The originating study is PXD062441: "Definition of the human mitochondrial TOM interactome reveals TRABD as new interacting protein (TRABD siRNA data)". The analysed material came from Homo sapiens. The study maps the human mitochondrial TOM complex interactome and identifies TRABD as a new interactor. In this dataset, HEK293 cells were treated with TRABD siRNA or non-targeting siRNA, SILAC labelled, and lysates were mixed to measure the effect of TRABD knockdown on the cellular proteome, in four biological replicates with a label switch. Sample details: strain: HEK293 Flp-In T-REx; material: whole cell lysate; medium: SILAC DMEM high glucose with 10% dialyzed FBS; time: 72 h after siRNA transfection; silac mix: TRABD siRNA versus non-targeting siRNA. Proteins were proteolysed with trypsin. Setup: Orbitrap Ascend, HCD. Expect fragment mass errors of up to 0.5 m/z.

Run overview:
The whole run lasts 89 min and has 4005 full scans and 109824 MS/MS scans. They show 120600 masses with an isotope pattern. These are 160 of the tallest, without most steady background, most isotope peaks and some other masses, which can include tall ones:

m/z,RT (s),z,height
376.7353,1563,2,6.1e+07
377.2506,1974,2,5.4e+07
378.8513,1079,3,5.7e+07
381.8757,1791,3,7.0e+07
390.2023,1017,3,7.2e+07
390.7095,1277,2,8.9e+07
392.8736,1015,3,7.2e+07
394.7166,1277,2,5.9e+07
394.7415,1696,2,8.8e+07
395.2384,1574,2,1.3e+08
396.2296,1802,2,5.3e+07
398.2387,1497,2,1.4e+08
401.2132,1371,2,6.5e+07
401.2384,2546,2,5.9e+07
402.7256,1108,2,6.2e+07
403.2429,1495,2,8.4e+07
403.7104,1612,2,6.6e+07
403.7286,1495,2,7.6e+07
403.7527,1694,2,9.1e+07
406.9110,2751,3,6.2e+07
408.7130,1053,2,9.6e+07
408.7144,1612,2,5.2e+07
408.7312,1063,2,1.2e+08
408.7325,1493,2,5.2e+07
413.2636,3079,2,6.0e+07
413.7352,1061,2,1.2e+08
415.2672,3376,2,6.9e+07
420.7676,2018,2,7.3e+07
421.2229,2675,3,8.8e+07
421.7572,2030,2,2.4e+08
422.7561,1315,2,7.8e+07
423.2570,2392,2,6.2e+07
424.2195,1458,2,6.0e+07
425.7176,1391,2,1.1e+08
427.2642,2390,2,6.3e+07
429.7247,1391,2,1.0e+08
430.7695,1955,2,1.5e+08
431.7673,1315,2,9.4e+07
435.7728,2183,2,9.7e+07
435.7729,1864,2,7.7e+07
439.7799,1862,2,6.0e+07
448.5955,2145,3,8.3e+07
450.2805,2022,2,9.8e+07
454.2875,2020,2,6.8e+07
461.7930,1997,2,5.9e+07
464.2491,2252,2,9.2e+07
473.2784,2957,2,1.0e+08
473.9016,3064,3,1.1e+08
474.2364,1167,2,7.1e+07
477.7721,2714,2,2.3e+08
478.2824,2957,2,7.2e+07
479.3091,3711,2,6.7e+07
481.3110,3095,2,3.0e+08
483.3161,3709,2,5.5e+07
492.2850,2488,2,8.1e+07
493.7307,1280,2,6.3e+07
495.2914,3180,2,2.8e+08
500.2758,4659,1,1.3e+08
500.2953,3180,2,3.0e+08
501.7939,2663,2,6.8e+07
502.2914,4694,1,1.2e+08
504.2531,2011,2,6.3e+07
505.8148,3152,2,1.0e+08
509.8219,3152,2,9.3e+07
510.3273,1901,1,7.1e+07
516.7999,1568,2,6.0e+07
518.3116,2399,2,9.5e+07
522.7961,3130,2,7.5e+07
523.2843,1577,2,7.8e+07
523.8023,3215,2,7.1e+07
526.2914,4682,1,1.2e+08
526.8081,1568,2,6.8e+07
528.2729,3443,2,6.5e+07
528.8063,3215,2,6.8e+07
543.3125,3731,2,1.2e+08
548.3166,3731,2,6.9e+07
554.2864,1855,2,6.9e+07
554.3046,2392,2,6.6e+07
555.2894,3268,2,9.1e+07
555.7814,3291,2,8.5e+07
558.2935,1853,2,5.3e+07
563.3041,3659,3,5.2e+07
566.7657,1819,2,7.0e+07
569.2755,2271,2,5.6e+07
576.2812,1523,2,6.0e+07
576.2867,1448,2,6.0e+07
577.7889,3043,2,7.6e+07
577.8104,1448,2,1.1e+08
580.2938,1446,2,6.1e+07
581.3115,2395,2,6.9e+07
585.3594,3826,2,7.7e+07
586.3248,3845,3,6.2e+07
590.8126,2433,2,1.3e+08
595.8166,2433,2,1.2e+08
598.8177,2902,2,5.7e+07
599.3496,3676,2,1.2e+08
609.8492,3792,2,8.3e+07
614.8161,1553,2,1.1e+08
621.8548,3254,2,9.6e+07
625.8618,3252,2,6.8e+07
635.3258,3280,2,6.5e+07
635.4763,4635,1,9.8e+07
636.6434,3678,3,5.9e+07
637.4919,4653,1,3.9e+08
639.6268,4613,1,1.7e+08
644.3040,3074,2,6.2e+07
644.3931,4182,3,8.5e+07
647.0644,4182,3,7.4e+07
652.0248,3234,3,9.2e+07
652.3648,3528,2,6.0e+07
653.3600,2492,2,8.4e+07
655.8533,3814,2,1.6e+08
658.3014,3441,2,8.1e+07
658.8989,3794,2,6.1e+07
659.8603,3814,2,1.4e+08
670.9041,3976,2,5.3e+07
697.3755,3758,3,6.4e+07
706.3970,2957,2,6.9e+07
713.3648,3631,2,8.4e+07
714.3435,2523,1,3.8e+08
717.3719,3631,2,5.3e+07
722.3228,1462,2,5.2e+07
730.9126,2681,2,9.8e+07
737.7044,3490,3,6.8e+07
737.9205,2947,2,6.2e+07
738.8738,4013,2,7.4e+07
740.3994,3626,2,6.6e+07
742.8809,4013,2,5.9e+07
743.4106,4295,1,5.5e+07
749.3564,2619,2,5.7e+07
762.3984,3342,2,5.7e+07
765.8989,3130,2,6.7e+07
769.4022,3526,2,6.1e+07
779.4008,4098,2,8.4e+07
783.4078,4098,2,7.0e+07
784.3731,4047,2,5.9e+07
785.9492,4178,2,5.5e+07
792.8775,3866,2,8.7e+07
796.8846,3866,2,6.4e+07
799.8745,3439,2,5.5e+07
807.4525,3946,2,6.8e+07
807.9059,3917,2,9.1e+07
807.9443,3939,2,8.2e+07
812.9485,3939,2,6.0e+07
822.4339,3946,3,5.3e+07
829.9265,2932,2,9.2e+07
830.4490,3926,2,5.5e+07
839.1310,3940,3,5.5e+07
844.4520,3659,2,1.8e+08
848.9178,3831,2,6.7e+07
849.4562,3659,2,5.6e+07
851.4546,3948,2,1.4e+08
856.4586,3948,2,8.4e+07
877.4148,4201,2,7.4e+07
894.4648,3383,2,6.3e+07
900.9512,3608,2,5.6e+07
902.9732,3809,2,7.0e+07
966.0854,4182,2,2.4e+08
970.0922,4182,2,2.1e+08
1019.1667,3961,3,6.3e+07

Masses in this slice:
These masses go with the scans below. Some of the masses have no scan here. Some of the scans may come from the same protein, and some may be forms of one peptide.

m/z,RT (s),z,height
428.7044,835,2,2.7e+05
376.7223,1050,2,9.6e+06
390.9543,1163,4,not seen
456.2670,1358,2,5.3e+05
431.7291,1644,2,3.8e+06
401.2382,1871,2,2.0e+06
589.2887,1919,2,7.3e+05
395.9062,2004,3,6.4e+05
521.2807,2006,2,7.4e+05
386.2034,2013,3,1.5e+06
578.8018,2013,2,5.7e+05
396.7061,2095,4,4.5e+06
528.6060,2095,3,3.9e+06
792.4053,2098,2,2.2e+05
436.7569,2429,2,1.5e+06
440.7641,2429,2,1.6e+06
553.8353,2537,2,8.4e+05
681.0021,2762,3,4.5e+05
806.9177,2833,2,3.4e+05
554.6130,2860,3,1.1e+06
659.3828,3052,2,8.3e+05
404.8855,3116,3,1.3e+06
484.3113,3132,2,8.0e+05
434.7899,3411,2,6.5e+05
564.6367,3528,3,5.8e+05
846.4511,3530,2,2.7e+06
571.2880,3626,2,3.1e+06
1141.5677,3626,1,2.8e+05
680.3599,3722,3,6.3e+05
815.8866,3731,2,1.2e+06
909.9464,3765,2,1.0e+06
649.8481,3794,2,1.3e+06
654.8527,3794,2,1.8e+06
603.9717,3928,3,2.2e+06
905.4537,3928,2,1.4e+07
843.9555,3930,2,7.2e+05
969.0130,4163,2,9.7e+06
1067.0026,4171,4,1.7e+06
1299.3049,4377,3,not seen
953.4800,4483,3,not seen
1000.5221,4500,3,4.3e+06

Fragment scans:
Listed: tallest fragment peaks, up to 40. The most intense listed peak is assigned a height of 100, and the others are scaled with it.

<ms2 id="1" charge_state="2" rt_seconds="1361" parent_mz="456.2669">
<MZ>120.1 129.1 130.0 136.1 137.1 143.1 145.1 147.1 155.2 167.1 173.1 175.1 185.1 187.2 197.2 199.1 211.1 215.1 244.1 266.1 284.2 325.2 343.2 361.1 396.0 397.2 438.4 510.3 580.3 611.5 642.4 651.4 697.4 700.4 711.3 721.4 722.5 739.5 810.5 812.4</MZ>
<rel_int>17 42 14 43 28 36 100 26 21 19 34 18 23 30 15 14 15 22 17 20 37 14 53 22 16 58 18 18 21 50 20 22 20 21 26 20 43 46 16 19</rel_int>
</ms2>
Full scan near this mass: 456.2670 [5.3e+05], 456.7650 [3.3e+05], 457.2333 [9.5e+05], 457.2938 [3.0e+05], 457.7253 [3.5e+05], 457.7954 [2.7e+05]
Putative peptide: TAQTILEK[Label:13C(6)15N(2)] (firm, 99%)
From: Ribonuclease H2 subunit A (RNASEH2A, O75792)
Fragment ions:
mz,ion
145.1,a2
397.2,y3
611.5,y5
739.5,y6
284.2,y2
173.1,b2
155.2,y1
721.4,y6-18
266.1,y2-18
510.3,y4
810.5,y7

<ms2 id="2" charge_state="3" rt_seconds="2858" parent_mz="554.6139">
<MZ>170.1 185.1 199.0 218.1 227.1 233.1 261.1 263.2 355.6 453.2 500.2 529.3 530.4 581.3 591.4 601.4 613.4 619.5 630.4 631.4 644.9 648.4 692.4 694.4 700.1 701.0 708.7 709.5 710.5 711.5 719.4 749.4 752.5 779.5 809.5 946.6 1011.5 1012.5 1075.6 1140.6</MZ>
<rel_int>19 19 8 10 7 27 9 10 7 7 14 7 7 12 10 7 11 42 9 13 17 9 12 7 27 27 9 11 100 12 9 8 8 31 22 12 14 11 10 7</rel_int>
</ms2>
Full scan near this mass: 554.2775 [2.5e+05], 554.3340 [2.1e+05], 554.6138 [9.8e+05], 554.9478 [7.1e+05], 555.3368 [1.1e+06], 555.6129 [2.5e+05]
Putative peptide: NMQNVEHVPLSLDR[Label:13C(6)15N(4)] (firm, 99%)
From: Proteasome subunit beta type-1 (PSMB1, P20618)
Fragment ions:
mz,ion
710.5,y6
700.1,y12-18^2
809.5,y7
185.1,y1
644.9,y11^2
500.2,y4
946.6,y8
692.4,y6-18
711.5,y6 isotope
613.4,y5
1075.6,y9
218.1,a2
708.7,y12^2
355.6,y6^2
529.3,y9-18^2

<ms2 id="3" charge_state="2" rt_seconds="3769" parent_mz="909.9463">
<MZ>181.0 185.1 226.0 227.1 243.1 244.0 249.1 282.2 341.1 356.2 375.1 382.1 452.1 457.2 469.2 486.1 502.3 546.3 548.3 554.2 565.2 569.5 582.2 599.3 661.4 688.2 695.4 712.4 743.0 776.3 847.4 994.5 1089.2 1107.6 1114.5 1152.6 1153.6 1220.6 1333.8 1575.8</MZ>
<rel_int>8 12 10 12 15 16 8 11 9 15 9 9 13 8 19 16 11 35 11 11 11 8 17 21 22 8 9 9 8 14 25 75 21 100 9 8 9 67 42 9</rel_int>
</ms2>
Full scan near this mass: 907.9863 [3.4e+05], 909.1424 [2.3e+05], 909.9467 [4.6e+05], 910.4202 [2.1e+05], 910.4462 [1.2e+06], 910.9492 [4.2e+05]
Putative peptide: NENQLIIFADDTYPR[Label:13C(6)15N(4)] (firm, 99%)
From: Splicing factor 3B subunit 3 (SF3B3, Q15393)
Fragment ions:
mz,ion
1107.6,y9
994.5,y8
1220.6,y10
1333.8,y11
546.3,y4
847.4,y7
661.4,y5
599.3,b5
469.2,b4-17
582.2,b5-17
486.1,b4
244.0,b2
776.3,y6
185.1,y1
227.1,b2-17
282.2,y2
554.2,y9^2
226.0,b2-18
695.4,b6-17
341.1,b3-17
712.4,b6
1575.8,y13

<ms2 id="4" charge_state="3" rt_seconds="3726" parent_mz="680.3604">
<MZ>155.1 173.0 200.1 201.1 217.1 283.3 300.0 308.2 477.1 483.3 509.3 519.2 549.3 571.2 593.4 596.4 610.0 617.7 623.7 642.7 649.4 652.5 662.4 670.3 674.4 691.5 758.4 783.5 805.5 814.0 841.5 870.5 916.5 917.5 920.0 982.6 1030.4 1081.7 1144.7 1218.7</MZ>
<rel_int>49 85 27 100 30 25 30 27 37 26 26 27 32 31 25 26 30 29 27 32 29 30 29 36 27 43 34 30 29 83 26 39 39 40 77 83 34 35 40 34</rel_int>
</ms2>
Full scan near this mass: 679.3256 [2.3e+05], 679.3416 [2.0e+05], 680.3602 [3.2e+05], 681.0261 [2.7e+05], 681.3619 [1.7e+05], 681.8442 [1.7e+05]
Putative peptide: AEVIMNYHVGETVLSLQK[Label:13C(6)15N(2)] (firm, 99%)
From: Splicing factor 3B subunit 3 (SF3B3, Q15393)
Fragment ions:
mz,ion
201.1,b2
173.0,a2
814.0,y14^2
982.6,y9
920.0,y16^2
155.1,y1
691.5,y12^2
870.5,y15^2
1081.7,y10
1218.7,y11
300.0,b3
610.0,y11^2
674.4,prec-18^3
596.4,y5
483.3,y4
283.3,y2

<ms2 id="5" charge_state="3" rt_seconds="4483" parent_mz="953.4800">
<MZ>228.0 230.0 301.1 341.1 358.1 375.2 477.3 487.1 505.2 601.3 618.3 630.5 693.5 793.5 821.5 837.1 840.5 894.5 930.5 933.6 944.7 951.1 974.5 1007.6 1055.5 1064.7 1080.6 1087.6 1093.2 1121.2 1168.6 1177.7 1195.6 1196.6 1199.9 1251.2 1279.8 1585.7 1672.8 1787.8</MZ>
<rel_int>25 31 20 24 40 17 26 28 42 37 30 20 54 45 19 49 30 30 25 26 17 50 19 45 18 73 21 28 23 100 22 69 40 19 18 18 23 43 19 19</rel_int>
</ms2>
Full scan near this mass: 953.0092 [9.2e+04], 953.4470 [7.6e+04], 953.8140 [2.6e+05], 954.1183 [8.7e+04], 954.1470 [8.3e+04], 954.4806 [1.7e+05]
Putative peptide: [Carbamidomethyl]-DGAGFLINLIDSPGHVDFSSEVTAALR (speculative, 30%) or D[Carbamidomethyl]GAGFLINLIDSPGHVDFSSEVTAALR (speculative, 25%)
From: Elongation factor 2 (EEF2, P13639), if the peptide is right
Fragment ions for the leading candidate:
mz,ion
1121.2,y21^2
1064.7,y20^2
1177.7,y22^2
951.1,y18^2
837.1,y16^2
1007.6,y19^2
793.5,y15^2
1585.7,y15
505.2,b5
358.1,b4
1195.6,y11
230.0,b2
894.5,y17^2
618.3,b6
487.1,b5-18
477.3,a5
933.6,y9
930.5,a9
341.1,y3-18 or b4-17
1279.8,y24^2
1168.6,b11-18 or y22-18^2
1080.6,y10
301.1,b3
630.5,y6
1672.8,y16
1787.8,y17
1196.6,y11 isotope
1055.5,y20-18^2
1251.2,y23^2

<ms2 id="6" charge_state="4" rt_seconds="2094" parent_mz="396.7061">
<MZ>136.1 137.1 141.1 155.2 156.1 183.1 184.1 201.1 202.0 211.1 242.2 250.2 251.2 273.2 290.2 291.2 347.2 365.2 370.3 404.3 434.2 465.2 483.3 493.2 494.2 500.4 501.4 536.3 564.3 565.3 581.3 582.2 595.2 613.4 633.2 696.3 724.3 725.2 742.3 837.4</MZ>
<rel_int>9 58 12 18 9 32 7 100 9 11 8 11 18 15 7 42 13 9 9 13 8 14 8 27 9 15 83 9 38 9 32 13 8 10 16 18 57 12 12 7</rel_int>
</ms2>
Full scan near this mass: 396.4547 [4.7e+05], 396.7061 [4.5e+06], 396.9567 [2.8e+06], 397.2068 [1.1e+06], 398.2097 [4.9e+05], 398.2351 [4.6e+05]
Putative peptide: DLEEDHAC[Carbamidomethyl]IPIK[Label:13C(6)15N(2)]K[Label:13C(6)15N(2)] (firm, 99%)
From: Elongation factor 2 (EEF2, P13639)
Fragment ions:
mz,ion
201.1,a2
501.4,y4
137.1,y1-18
291.2,y2
251.2,y4^2
155.2,y1
273.2,y2-18
404.3,y3
211.1,b2-18
370.3,b6^2

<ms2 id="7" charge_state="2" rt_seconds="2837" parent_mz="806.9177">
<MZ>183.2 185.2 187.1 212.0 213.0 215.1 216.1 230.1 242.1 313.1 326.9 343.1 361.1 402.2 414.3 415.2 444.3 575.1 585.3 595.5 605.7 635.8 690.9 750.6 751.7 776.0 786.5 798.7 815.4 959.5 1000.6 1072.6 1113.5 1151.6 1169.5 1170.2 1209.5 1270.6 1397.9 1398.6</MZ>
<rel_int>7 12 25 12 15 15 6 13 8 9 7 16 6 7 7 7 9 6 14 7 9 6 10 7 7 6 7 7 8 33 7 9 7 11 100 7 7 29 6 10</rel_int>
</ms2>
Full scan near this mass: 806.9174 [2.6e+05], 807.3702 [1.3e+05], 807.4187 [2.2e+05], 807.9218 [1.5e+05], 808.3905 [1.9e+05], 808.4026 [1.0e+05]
Putative peptide: TIQTPIGSTWNTQR[Label:13C(6)15N(4)] (firm, 99%)
From: U3 small nucleolar RNA-associated protein 14 homolog A (UTP14A, Q9BVJ6) (or a close relative)
Fragment ions:
mz,ion
1169.5,y10
959.5,y8
1270.6,y11
187.1,a2
343.1,b3
215.1,b2
585.3,y10^2
185.2,y1
1151.6,y10-18
690.9,y12-18^2
1398.6,y12
444.3,b4
313.1,y2
1072.6,y9
815.4,y6
414.3,y3
635.8,y11^2

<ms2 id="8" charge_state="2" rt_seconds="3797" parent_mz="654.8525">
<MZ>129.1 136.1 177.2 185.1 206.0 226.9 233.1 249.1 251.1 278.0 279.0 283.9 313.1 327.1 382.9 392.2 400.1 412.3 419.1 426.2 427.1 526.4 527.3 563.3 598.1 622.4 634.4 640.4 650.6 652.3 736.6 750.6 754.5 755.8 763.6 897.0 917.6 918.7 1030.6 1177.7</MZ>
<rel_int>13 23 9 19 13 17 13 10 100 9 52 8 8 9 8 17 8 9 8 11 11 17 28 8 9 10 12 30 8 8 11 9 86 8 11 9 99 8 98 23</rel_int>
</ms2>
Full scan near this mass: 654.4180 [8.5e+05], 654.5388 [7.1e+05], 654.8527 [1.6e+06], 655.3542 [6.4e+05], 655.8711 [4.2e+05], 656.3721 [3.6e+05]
Putative peptide: MFLYNLTLQR[Label:13C(6)15N(4)] (firm, 99%)
From: Splicing factor 3B subunit 3 (SF3B3, Q15393)
Fragment ions:
mz,ion
251.1,a2
917.6,y7
1030.6,y8
754.5,y6
279.0,b2
640.4,y5
527.3,y4
136.1,Imm-Y
1177.7,y9
185.1,y1
392.2,b3
426.2,y3
622.4,y5-18
313.1,y2
652.3,b5-17
918.7,y7 isotope

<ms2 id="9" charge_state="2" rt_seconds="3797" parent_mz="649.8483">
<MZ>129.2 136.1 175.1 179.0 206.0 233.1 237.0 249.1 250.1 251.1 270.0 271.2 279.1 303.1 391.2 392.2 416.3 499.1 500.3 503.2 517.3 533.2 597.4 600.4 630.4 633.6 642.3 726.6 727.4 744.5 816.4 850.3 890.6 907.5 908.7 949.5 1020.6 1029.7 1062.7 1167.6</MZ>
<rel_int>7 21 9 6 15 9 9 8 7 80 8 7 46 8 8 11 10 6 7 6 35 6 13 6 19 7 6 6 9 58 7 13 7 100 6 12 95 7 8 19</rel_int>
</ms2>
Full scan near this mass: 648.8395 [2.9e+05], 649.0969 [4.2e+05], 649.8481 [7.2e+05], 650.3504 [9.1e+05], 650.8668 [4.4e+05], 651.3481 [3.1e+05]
Against scan 8, this peptide measures about 10.01 Da lighter. Recurring here: scan 8's b2 and b3. Shifted by that mass: scan 8's y1 to 175.1, y2 to 303.1, y3 to 416.3, y4 to 517.3, y5 to 630.4.
Putative peptide: MFLYNLTLQR (firm, 99%)
From: Splicing factor 3B subunit 3 (SF3B3, Q15393)
Fragment ions:
mz,ion
907.5,y7
1020.6,y8
251.1,a2
744.5,y6
279.1,b2
517.3,y4
136.1,Imm-Y
1167.6,y9
630.4,y5
392.2,b3
416.3,y3
175.1,y1
727.4,y6-17
303.1,y2
500.3,y4-17
908.7,y7 isotope
726.6,y6-18

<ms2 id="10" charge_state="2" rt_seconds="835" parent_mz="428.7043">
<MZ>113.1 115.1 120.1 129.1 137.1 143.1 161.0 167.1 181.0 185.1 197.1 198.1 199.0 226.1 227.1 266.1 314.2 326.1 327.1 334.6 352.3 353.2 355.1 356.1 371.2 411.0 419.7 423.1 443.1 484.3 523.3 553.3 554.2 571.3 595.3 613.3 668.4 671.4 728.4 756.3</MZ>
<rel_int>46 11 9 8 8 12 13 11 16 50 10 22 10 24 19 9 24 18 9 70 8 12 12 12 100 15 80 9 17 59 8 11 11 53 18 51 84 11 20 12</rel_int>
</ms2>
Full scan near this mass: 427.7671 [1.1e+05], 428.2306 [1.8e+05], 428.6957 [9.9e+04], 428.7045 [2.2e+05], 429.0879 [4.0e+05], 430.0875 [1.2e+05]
Putative peptide: QDELGER[Label:13C(6)15N(4)] (firm, 99%)
From: Splicing factor 3B subunit 3 (SF3B3, Q15393)
Fragment ions:
mz,ion
371.2,y3
419.7,prec-18^2
484.3,y4
613.3,y5
185.1,y1
314.2,y2
226.1,b2-18
728.4,y6
595.3,y5-18
356.1,b3-17
355.1,b3-18
353.2,y3-18
167.1,y1-18

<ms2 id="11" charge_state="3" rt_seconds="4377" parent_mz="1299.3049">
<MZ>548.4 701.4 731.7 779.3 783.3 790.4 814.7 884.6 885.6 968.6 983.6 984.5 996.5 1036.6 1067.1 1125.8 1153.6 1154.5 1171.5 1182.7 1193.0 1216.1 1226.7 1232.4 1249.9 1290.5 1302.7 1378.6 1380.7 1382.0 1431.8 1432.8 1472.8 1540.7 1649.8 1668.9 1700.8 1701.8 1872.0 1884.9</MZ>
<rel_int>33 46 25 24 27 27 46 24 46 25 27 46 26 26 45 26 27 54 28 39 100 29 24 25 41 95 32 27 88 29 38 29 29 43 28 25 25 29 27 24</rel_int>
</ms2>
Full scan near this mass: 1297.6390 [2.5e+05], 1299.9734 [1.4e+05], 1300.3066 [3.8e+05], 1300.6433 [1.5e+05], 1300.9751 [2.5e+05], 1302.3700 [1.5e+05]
Putative peptide: FHLTPLSYETLEFASGFASEQC[Carbamidomethyl]PEGIVAISTNTLR[Label:13C(6)15N(4)] (good, 90%)
From: Splicing factor 3B subunit 3 (SF3B3, Q15393)
Fragment ions:
mz,ion
1380.7,y13
1154.5,y11
701.4,y6
885.6,y8
984.5,y9
814.7,y7
1540.7,y14
1431.8,b12
1302.7,b11
1432.8,b12 isotope
1649.8,b14
1171.5,b10-18
790.4,b13^2
1668.9,y15
1884.9,y17

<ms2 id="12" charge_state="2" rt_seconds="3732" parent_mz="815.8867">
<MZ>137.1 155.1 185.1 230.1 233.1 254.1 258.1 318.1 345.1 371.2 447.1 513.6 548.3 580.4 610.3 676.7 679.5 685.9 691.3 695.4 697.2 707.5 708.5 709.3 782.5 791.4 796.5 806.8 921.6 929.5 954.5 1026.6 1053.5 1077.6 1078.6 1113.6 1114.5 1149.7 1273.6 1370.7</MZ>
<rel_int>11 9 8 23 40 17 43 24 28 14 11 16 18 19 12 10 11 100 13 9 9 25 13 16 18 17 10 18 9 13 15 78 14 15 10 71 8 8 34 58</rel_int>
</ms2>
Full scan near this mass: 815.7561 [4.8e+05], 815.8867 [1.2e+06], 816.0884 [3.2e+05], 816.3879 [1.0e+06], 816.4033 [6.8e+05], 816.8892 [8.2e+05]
Putative peptide: FIPC[Carbamidomethyl]SPFSDYVYK[Label:13C(6)15N(2)] (firm, 99%)
From: Dihydropyrimidinase-related protein 3 (DPYSL3, Q14195)
Fragment ions:
mz,ion
685.9,y11^2
1026.6,y8
1113.6,y9
1370.7,y11
233.1,a2
1273.6,y10
318.1,y2
580.4,y4
782.5,y6
806.8,prec-18^2
929.5,y7
137.1,y1-18
155.1,y1
695.4,y5
1114.5,y9 isotope

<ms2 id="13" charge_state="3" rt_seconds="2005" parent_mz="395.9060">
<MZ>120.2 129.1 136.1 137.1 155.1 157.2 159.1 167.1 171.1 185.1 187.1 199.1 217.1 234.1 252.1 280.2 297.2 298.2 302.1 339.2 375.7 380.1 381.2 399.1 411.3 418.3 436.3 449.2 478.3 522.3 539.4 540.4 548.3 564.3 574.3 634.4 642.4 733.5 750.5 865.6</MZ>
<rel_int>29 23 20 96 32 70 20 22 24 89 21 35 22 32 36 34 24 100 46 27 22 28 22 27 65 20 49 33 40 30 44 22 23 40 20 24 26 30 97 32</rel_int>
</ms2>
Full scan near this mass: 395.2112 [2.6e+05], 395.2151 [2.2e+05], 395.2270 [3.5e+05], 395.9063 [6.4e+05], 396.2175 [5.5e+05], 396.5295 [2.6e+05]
Putative peptide: ALK[Label:13C(6)15N(2)]DPNQLIR[Label:13C(6)15N(4)] (firm, 99%)
From: AP-3 complex subunit beta-1 (AP3B1, O00203)
Fragment ions:
mz,ion
298.2,y2
750.5,y6
185.1,y1 or b2
157.2,a2
411.3,y3
436.3,b4
539.4,y4
280.2,y2-18
865.6,y7
167.1,b2-18 or y1-18
375.7,y6^2
418.3,b4-18

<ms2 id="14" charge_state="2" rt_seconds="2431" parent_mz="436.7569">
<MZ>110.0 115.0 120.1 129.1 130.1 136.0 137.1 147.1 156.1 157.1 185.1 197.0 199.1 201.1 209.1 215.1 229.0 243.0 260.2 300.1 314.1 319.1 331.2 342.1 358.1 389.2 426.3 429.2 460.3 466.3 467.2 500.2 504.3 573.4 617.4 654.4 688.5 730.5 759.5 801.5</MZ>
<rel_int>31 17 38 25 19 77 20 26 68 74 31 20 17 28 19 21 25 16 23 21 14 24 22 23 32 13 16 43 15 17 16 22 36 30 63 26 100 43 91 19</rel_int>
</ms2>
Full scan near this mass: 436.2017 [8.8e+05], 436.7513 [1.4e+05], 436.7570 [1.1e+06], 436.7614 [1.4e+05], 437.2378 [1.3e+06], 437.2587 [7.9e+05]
Putative peptide: LADLEALK (good, 90%) or IADIEALK (speculative, 10%)
From: Ribonuclease H2 subunit A (RNASEH2A, O75792) (or a close relative)
Fragment ions for the leading candidate:
mz,ion
688.5,y6
759.5,y7
157.1,a2
185.1,b2
573.4,y5
147.1,y1
129.1,y1-18
260.2,y2
331.2,y3
300.1,b3
460.3,y4
314.1,y3-17

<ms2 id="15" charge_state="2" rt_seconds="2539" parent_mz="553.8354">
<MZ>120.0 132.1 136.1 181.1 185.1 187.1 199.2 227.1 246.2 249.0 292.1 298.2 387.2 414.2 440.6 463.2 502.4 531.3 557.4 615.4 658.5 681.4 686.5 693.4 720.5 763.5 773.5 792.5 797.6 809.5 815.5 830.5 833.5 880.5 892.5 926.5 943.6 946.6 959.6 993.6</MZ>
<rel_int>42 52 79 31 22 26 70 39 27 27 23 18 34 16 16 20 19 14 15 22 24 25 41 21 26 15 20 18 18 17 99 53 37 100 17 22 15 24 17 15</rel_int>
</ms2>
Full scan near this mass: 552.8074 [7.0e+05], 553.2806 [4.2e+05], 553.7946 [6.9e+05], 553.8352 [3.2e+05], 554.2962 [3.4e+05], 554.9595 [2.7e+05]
Putative peptide: ILAQDVAQLK[Label:13C(6)15N(2)] (fair, 65%)
From: Chromosome-associated kinesin KIF4A (KIF4A, O95239), if the peptide is right
Fragment ions:
mz,ion
880.5,y8
199.2,a2
227.1,b2
681.4,y6
693.4,b7-18
792.5,y7-17
298.2,b3
809.5,y7
993.6,y9

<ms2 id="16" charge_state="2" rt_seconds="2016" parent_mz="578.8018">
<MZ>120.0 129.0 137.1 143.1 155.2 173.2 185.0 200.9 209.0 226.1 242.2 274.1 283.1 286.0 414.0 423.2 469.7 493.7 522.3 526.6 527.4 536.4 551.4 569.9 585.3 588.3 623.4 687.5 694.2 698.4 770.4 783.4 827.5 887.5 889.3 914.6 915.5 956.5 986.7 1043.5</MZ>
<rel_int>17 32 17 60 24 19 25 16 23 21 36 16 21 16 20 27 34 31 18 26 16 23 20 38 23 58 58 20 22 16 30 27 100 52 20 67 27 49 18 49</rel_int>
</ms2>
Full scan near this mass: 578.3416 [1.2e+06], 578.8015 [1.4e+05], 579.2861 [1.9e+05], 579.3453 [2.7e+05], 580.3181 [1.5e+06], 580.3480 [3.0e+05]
Putative peptide: LSEGFSIHTR[Label:13C(6)15N(4)] (firm, 99%)
From: Proteasome subunit beta type-1 (PSMB1, P20618)
Fragment ions:
mz,ion
827.5,y7
623.4,y5
956.5,y8
1043.5,y9
569.9,prec-18^2
770.4,y6
423.2,y3
185.0,y1
536.4,y4
173.2,a2
522.3,y9^2
120.0,Imm-F

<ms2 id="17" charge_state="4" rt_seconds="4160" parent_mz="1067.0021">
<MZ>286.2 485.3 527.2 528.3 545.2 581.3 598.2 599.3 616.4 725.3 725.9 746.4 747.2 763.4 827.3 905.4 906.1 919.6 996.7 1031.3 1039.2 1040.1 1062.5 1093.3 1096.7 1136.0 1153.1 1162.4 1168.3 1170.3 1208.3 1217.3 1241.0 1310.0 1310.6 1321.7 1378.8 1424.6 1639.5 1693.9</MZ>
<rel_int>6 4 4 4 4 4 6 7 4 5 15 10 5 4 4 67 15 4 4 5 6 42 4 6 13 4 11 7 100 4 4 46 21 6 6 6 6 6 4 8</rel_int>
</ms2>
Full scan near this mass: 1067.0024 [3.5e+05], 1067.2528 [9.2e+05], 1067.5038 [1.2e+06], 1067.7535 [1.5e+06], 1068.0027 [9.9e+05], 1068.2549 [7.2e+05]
Putative peptide: SNTGGQAFPQC[Carbamidomethyl]VFDHWQILPGDPFDNSSR[Label:13C(6)15N(4)]PSQVVAETR[Label:13C(6)15N(4)] (good, 90%)
From: Elongation factor 2 (EEF2, P13639)
Fragment ions:
mz,ion
1168.3,y30^3
905.4,y16^2
1217.3,y22^2
1040.1,y19^2 or y27^3
1241.0,y32^3
1096.7,y20^2
1153.1,y21^2
746.4,b8-17
599.3,b7-17
1310.6,y23^2
1093.3,y28^3
1378.8,y24^2
598.2,b7-18
747.2,b8-17 isotope
1136.0,y29^3
528.3,b6-17
616.4,b7
919.6,y24^3
545.2,b6
1062.5,prec-18^4
763.4,b8
1639.5,y28^2
996.7,y9
1208.3,y22-18^2
527.2,b6-18

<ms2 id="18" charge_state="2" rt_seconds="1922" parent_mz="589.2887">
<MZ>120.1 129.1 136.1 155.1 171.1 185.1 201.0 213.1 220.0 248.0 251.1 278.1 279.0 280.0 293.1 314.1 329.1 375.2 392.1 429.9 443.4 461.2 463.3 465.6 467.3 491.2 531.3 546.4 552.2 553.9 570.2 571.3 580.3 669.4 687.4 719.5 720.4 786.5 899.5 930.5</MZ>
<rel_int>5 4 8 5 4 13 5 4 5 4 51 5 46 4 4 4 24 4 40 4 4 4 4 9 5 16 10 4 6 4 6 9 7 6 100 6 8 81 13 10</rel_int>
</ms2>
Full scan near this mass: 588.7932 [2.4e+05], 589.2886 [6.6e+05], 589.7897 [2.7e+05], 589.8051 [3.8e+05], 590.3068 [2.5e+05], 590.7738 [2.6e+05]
Putative peptide: DYIVVGSDSGR[Label:13C(6)15N(4)] (firm, 99%)
From: Splicing factor 3B subunit 3 (SF3B3, Q15393)
Fragment ions:
mz,ion
687.4,y7
786.5,y8
251.1,a2
279.0,b2
392.1,b3
329.1,y3
491.2,b4
899.5,y9
185.1,y1
531.3,y5
571.3,y6-17
136.1,Imm-Y
580.3,prec-18^2
669.4,y7-18
570.2,y6-18
463.3,a4

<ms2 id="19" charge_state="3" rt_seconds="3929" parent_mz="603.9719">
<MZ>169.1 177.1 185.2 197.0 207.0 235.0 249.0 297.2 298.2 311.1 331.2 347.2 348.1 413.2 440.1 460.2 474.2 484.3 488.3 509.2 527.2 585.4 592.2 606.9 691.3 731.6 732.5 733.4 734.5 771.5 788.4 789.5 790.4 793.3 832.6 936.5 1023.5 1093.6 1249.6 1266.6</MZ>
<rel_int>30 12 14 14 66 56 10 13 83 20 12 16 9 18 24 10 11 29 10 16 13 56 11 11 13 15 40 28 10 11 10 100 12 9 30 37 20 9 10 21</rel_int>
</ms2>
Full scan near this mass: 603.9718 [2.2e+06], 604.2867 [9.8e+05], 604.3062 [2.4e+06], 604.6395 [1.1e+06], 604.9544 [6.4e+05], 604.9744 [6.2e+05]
Putative peptide: AYLPVNESFGFTADLR[Label:13C(6)15N(4)] (firm, 99%)
From: Elongation factor 2 (EEF2, P13639)
Fragment ions:
mz,ion
789.5,y7
298.2,y2
207.0,a2
585.4,y5
235.0,b2
732.5,y6
936.5,y8
484.3,y4
1266.6,y11
1023.5,y9
413.2,y3
185.2,y1
790.4,y7 isotope
771.5,y7-18
1249.6,y11-17
788.4,y14^2

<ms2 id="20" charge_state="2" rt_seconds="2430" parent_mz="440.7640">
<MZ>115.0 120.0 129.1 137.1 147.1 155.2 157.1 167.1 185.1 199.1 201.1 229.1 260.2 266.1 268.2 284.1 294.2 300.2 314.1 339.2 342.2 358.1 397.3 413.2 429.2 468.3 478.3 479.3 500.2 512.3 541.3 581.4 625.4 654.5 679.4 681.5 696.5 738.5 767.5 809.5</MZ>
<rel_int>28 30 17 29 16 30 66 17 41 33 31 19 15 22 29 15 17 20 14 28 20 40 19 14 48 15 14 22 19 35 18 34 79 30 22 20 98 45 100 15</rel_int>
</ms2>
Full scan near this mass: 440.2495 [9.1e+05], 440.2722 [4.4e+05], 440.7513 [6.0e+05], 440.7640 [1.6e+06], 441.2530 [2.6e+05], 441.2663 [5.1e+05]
Compared with scan 14, the neutral mass is about 8.01 Da heavier. Shared peaks include that scan's b2 and b3. Shifted by that mass: scan 14's y1 to 155.2, y2 to 268.2, y3 to 339.2, y4 to 468.3, y5 to 581.4.
Putative peptide: LADLEALK[Label:13C(6)15N(2)] (good, 95%) or IADIEALK[Label:13C(6)15N(2)] (speculative, 5%)
From: Ribonuclease H2 subunit A (RNASEH2A, O75792) (or a close relative)
Fragment ions for the leading candidate:
mz,ion
767.5,y7
696.5,y6
157.1,a2
185.1,b2
581.4,y5
155.2,y1
268.2,y2
137.1,y1-18
339.2,y3
679.4,y6-17
300.2,b3
167.1,b2-18
468.3,y4
413.2,b4

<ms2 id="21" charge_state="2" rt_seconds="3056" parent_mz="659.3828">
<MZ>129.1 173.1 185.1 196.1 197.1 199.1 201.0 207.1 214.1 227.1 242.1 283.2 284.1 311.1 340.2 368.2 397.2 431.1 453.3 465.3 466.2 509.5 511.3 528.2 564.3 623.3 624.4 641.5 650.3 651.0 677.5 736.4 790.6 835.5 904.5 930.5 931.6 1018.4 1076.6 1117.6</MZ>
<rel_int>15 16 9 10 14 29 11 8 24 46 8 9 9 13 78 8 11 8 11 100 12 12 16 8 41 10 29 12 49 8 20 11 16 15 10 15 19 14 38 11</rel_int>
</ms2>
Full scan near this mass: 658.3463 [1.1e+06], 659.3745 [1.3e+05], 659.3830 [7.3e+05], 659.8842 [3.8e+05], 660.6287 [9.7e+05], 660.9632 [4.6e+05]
Putative peptide: QIGDNLIVPGGVK[Label:13C(6)15N(2)] (firm, 99%)
From: Dihydropyrimidinase-related protein 3 (DPYSL3, Q14195)
Fragment ions:
mz,ion
465.3,y5
650.3,prec-18^2
564.3,y6
1076.6,y11
624.4,b6-17
214.1,a2
677.5,y7
511.3,b5-17
790.6,y8
835.5,b8-18
311.1,y3
641.5,b6
466.2,y5 isotope
397.2,b4-17
736.4,b7-18
904.5,y9
623.3,b6-18
283.2,y6^2
368.2,y4
528.2,b5
242.1,b2

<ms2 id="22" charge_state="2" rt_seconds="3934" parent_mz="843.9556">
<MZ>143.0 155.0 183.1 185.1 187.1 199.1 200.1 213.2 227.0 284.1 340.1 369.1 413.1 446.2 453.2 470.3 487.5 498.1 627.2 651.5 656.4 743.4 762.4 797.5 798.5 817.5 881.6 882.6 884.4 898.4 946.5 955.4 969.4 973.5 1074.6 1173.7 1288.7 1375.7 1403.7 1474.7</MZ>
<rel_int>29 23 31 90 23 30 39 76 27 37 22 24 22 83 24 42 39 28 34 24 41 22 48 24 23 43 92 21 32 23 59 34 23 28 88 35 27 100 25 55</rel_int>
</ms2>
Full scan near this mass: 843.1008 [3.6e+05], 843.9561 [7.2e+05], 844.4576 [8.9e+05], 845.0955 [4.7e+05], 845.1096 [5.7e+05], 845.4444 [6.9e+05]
Putative peptide: VIVSDVQESFIWVR[Label:13C(6)15N(4)] (firm, 99%)
From: Splicing factor 3B subunit 3 (SF3B3, Q15393)
Fragment ions:
mz,ion
1375.7,y11
185.1,y1 or a2
1074.6,y8
213.2,b2
946.5,y7
1474.7,y12
817.5,y6
470.3,y3
284.1,y2
1173.7,y9
1288.7,y10
1403.7,b12
453.2,y3-17

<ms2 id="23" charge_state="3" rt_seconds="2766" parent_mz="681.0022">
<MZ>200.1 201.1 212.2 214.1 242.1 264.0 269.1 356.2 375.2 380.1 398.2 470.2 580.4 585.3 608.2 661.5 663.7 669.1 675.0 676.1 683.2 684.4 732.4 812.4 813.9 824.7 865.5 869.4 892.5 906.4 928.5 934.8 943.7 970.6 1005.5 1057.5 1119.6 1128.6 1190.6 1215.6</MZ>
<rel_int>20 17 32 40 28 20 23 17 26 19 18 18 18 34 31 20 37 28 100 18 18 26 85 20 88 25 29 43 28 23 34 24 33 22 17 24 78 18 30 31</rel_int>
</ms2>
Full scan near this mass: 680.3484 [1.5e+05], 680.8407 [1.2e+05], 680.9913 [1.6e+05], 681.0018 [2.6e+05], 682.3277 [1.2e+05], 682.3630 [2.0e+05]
Putative peptide: NLHQSGFSLSGTQVDEGVR[Label:13C(6)15N(4)] (firm, 99%)
From: Dihydropyrimidinase-related protein 3 (DPYSL3, Q14195)
Fragment ions:
mz,ion
675.0,prec-18^3
585.3,y5
684.4,y6
1057.5,y10
970.6,y9
200.1,a2
812.4,y7
580.4,b5
1128.6,b11
470.2,y4

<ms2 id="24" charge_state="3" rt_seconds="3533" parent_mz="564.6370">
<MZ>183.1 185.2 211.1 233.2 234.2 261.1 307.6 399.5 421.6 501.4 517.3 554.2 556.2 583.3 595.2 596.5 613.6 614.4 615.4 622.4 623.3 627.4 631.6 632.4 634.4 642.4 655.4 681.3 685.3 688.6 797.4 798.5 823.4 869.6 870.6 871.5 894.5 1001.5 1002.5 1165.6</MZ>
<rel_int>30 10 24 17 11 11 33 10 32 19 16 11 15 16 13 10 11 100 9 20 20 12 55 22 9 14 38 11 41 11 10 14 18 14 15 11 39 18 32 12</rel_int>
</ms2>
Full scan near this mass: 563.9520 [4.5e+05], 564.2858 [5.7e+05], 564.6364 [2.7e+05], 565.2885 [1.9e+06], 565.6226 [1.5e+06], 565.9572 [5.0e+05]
Putative peptide: TPVEEVPAAIAPFQGR[Label:13C(6)15N(4)] (firm, 99%)
From: Splicing factor 3B subunit 3 (SF3B3, Q15393)
Fragment ions:
mz,ion
614.4,y5
685.3,y6
894.5,b9
655.4,b6
307.6,y5^2
823.4,b8
517.3,y4
556.2,b5
798.5,y7
869.6,y8
627.4,a6
185.2,y1
615.4,y5 isotope

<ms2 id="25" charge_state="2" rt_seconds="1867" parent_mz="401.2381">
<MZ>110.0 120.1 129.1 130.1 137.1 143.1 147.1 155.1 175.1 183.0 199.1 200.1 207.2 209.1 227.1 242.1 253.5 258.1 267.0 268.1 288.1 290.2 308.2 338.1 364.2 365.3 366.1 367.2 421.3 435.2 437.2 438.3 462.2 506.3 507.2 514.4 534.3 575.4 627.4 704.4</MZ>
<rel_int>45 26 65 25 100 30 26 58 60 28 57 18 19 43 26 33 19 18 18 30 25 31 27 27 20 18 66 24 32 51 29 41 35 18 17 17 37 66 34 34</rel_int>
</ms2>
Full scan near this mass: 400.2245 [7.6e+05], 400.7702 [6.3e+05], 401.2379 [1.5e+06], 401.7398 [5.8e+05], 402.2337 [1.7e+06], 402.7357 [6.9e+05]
Putative peptide: LIHADPK[Label:13C(6)15N(2)] (fair, 70%) or LLLEGEK (speculative, 5%)
From: Neurofibromin (NF1, P21359), if the peptide is right
Fragment ions for the leading candidate:
mz,ion
137.1,y1-18
575.4,y5
155.1,y1
199.1,a2
435.2,b4
110.0,Imm-H
209.1,b2-18
438.3,y4
227.1,b2
288.1,y5^2
364.2,b3

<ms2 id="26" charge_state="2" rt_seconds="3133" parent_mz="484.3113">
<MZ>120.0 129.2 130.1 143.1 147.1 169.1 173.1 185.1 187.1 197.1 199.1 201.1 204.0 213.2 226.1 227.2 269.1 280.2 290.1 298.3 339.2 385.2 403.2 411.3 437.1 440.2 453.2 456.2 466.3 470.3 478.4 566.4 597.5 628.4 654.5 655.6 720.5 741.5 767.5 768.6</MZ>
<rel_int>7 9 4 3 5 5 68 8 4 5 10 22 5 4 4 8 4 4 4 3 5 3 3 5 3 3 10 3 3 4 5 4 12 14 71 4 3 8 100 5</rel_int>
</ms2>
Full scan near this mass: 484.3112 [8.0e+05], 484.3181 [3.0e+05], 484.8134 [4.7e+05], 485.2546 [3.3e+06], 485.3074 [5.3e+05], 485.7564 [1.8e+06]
Putative peptide: TVIGSVLLR[Label:13C(6)15N(4)] (firm, 99%)
From: AP-3 complex subunit beta-1 (AP3B1, O00203)
Fragment ions:
mz,ion
767.5,y7
654.5,y6
173.1,a2
201.1,b2
597.5,y5
185.1,y1
411.3,y3
768.6,y7 isotope
280.2,y2-18
655.6,y6 isotope
298.3,y2
440.2,b5-18

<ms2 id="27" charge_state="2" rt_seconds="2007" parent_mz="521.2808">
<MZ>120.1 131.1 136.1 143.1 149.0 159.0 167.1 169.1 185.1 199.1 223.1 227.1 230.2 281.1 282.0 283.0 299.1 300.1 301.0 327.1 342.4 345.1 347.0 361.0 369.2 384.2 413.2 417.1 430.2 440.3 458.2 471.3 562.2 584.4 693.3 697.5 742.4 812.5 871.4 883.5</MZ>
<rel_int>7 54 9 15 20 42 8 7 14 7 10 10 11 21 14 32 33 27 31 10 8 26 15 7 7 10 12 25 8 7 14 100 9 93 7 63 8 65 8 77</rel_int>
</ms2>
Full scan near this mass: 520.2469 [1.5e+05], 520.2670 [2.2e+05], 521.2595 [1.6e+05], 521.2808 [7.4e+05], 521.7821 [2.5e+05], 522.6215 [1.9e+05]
Putative peptide: SAADLISQAR[Label:13C(6)15N(4)] (firm, 99%)
From: Dihydropyrimidinase-related protein 3 (DPYSL3, Q14195)
Fragment ions:
mz,ion
471.3,y4
584.4,y5
883.5,y8
812.5,y7
697.5,y6
131.1,a2
159.0,b2
345.1,b4
458.2,b5
185.1,y1
230.2,b3
384.2,y3
327.1,b4-18
430.2,a5
167.1,y1-18
440.3,b5-18

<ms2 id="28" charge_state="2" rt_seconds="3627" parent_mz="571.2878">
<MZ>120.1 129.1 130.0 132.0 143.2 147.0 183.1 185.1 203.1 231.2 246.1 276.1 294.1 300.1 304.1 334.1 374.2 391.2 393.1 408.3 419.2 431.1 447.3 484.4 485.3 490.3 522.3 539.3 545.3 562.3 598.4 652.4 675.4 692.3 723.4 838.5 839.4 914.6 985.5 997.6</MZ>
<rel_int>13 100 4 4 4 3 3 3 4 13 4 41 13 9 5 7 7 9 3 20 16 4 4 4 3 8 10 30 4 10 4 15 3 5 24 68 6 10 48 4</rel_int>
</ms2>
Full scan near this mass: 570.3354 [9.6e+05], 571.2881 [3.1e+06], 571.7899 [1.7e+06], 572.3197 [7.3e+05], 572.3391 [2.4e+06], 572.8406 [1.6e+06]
Putative peptide: [Carbamidomethyl]-VFDAIMNFK (good, 85%)
From: Elongation factor 2 (EEF2, P13639)
Fragment ions:
mz,ion
129.1,a1
838.5,y7
985.5,y8
276.1,a2
539.3,y4
723.4,y6
408.3,y3
419.2,b3
652.4,y5
120.1,Imm-F
294.1,y2
562.3,prec-18^2
522.3,y4-17
391.2,a3 or y3-17
490.3,b4
839.4,y7 isotope
304.1,b2
484.4,y8-18^2

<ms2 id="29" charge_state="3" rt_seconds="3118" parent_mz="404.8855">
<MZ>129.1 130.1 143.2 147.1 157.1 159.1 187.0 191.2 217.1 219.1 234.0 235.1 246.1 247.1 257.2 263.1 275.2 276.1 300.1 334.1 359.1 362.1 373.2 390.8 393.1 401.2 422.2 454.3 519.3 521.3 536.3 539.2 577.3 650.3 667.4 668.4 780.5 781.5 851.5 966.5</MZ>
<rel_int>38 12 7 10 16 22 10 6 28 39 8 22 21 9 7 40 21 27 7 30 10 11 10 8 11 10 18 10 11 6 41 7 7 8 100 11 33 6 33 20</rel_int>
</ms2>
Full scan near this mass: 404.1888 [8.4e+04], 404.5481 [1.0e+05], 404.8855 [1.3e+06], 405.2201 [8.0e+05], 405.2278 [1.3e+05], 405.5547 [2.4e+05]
Putative peptide: VFDAIMNFKK (firm, 99%)
From: Elongation factor 2 (EEF2, P13639)
Fragment ions:
mz,ion
667.4,y5
536.3,y4
219.1,a2
129.1,y1-18
851.5,y7
780.5,y6
334.1,y5^2 or a3
275.2,y2
966.5,y8
422.2,y3
519.3,y4-17
362.1,b3
668.4,y5 isotope
147.1,y1
390.8,y6^2
257.2,y2-18
781.5,y6 isotope

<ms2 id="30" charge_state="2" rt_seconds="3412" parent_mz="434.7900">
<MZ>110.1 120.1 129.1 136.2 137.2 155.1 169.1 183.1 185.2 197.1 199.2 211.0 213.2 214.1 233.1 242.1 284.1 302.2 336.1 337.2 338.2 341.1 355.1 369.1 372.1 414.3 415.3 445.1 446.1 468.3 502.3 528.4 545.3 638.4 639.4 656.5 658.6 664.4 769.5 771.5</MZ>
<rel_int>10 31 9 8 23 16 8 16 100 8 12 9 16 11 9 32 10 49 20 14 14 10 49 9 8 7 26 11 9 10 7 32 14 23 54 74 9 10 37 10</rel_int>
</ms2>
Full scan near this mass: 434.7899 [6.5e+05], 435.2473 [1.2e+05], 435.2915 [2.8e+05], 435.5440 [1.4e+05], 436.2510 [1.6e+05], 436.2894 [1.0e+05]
Putative peptide: VIQLLFK[Label:13C(6)15N(2)] (firm, 99%)
From: Chromosome-associated kinesin KIF4A (KIF4A, O95239) (or a close relative)
Fragment ions:
mz,ion
185.2,a2
656.5,y5
639.4,y5-17
302.2,y2
769.5,y6
528.4,y4
120.1,Imm-F
415.3,y3
638.4,y5-18
137.2,y1-18
155.1,y1
213.2,b2
284.1,y2-18
341.1,b3

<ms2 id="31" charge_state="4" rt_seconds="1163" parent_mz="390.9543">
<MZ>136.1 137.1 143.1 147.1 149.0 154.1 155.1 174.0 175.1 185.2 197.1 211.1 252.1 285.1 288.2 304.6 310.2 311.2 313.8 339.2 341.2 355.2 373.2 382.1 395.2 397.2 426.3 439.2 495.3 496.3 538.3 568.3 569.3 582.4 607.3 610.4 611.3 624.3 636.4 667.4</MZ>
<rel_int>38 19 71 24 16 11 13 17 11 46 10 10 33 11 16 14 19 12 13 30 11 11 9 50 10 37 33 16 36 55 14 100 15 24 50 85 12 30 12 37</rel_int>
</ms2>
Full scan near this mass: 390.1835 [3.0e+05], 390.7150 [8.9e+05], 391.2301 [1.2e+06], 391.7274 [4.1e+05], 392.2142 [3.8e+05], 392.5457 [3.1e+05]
Putative peptide: no confident match

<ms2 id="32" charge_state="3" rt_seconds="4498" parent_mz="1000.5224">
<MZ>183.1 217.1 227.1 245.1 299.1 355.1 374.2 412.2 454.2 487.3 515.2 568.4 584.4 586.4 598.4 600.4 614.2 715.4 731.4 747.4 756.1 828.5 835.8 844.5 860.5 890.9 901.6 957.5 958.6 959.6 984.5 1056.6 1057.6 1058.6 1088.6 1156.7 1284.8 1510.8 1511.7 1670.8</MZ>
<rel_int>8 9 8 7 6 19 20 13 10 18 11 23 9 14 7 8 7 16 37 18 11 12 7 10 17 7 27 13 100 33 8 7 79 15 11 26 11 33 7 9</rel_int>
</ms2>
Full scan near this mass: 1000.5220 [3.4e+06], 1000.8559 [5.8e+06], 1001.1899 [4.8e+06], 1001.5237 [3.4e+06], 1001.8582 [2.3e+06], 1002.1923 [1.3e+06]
Putative peptide: LMEPIYLVEIQC[Carbamidomethyl]PEQVVGGIYGVLNR[Label:13C(6)15N(4)] (firm, 99%)
From: Elongation factor 2 (EEF2, P13639)
Fragment ions:
mz,ion
958.6,y9
1057.6,y10
731.4,y6
1510.8,y14
901.6,y8
1156.7,y11
568.4,y5
374.2,b3
747.4,b6
860.5,b7
1058.6,y10 isotope
412.2,y3
1284.8,y12
1088.6,b9
756.1,y14^2
844.5,y7
454.2,b4-17
584.4,b5
217.1,a2
1670.8,y15
227.1,b2-18
1511.7,y14 isotope
245.1,b2
835.8,y15^2
890.9,y16-18^2
299.1,y2

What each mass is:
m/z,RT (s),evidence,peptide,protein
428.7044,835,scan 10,QDELGER[Label:13C(6)15N(4)],SF3B3
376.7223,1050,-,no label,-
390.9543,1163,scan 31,no label,-
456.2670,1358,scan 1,TAQTILEK[Label:13C(6)15N(2)],RNASEH2A
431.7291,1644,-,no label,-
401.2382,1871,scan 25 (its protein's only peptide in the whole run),LIHADPK[Label:13C(6)15N(2)] (uncertain),"NF1, if the peptide is right (rests on one peptide)"
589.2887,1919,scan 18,DYIVVGSDSGR[Label:13C(6)15N(4)],SF3B3
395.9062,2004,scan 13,ALK[Label:13C(6)15N(2)]DPNQLIR[Label:13C(6)15N(4)],AP3B1
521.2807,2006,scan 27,SAADLISQAR[Label:13C(6)15N(4)],DPYSL3
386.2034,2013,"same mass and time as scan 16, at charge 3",LSEGFSIHTR[Label:13C(6)15N(4)],PSMB1
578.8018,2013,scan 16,LSEGFSIHTR[Label:13C(6)15N(4)],PSMB1
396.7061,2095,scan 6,DLEEDHAC[Carbamidomethyl]IPIK[Label:13C(6)15N(2)]K[Label:13C(6)15N(2)],EEF2
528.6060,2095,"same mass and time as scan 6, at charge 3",DLEEDHAC[Carbamidomethyl]IPIK[Label:13C(6)15N(2)]K[Label:13C(6)15N(2)],EEF2
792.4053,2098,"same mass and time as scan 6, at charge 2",DLEEDHAC[Carbamidomethyl]IPIK[Label:13C(6)15N(2)]K[Label:13C(6)15N(2)],EEF2
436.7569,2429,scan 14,LADLEALK,RNASEH2A (or a close relative)
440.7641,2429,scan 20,LADLEALK[Label:13C(6)15N(2)],RNASEH2A (or a close relative)
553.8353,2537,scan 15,ILAQDVAQLK[Label:13C(6)15N(2)] (uncertain),"KIF4A, if the peptide is right"
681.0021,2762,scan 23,NLHQSGFSLSGTQVDEGVR[Label:13C(6)15N(4)],DPYSL3
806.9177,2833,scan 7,TIQTPIGSTWNTQR[Label:13C(6)15N(4)],UTP14A (or a close relative)
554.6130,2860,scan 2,NMQNVEHVPLSLDR[Label:13C(6)15N(4)],PSMB1
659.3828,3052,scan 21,QIGDNLIVPGGVK[Label:13C(6)15N(2)],DPYSL3
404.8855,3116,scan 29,VFDAIMNFKK,EEF2
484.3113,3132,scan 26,TVIGSVLLR[Label:13C(6)15N(4)],AP3B1
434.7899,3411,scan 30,VIQLLFK[Label:13C(6)15N(2)],KIF4A (or a close relative)
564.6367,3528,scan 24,TPVEEVPAAIAPFQGR[Label:13C(6)15N(4)],SF3B3
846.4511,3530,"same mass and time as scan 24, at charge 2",TPVEEVPAAIAPFQGR[Label:13C(6)15N(4)],SF3B3
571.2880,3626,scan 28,[Carbamidomethyl]-VFDAIMNFK,EEF2
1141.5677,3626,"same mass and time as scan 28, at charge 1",[Carbamidomethyl]-VFDAIMNFK,EEF2
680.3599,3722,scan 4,AEVIMNYHVGETVLSLQK[Label:13C(6)15N(2)],SF3B3
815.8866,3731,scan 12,FIPC[Carbamidomethyl]SPFSDYVYK[Label:13C(6)15N(2)],DPYSL3
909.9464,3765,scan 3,NENQLIIFADDTYPR[Label:13C(6)15N(4)],SF3B3
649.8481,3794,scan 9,MFLYNLTLQR,SF3B3
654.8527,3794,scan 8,MFLYNLTLQR[Label:13C(6)15N(4)],SF3B3
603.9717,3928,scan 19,AYLPVNESFGFTADLR[Label:13C(6)15N(4)],EEF2
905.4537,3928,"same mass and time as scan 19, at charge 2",AYLPVNESFGFTADLR[Label:13C(6)15N(4)],EEF2
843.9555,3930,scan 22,VIVSDVQESFIWVR[Label:13C(6)15N(4)],SF3B3
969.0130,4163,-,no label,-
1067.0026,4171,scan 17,SNTGGQAFPQC[Carbamidomethyl]VFDHWQILPGDPFDNSSR[Label:13C(6)15N(4)]PSQVVAETR[Label:13C(6)15N(4)],EEF2
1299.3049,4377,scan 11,FHLTPLSYETLEFASGFASEQC[Carbamidomethyl]PEGIVAISTNTLR[Label:13C(6)15N(4)],SF3B3
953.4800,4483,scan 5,[Carbamidomethyl]-DGAGFLINLIDSPGHVDFSSEVTAALR (only a guess),"EEF2, if the peptide is right"
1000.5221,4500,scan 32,LMEPIYLVEIQC[Carbamidomethyl]PEQVVGGIYGVLNR[Label:13C(6)15N(4)],EEF2

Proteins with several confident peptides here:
- Scans 1, 14 and 20: 2 peptides of Ribonuclease H2 subunit A (RNASEH2A, O75792). These scans cover residues 57-64 and 240-247 of its 299 residues. 1 of the peptides could also come from a close relative.
- Scans 2 and 16: 2 peptides of Proteasome subunit beta type-1 (PSMB1, P20618). These scans cover residues 57-66 and 185-198 of its 241 residues.
- Scans 3, 4, 8, 9, 10, 11, 18, 22 and 24: 8 peptides of Splicing factor 3B subunit 3 (SF3B3, Q15393). These scans cover residues 1-10, 76-86, 651-657, 729-763, 943-958, 1000-1013, 1017-1031 and 1089-1106 of its 1217 residues.
- Scans 6, 17, 19, 28, 29 and 32: 6 peptides of Elongation factor 2 (EEF2, P13639). These scans cover residues 300-309, 560-572, 740-765 and 786-839 of its 858 residues. Scan 5 may belong here too.
- Scans 12, 21, 23 and 27: 4 peptides of Dihydropyrimidinase-related protein 3 (DPYSL3, Q14195). These scans cover residues 44-56, 259-268, 468-480 and 532-550 of its 570 residues.
- Scans 13 and 26: 2 peptides of AP-3 complex subunit beta-1 (AP3B1, O00203). These scans cover residues 123-132 and 1077-1085 of its 1094 residues.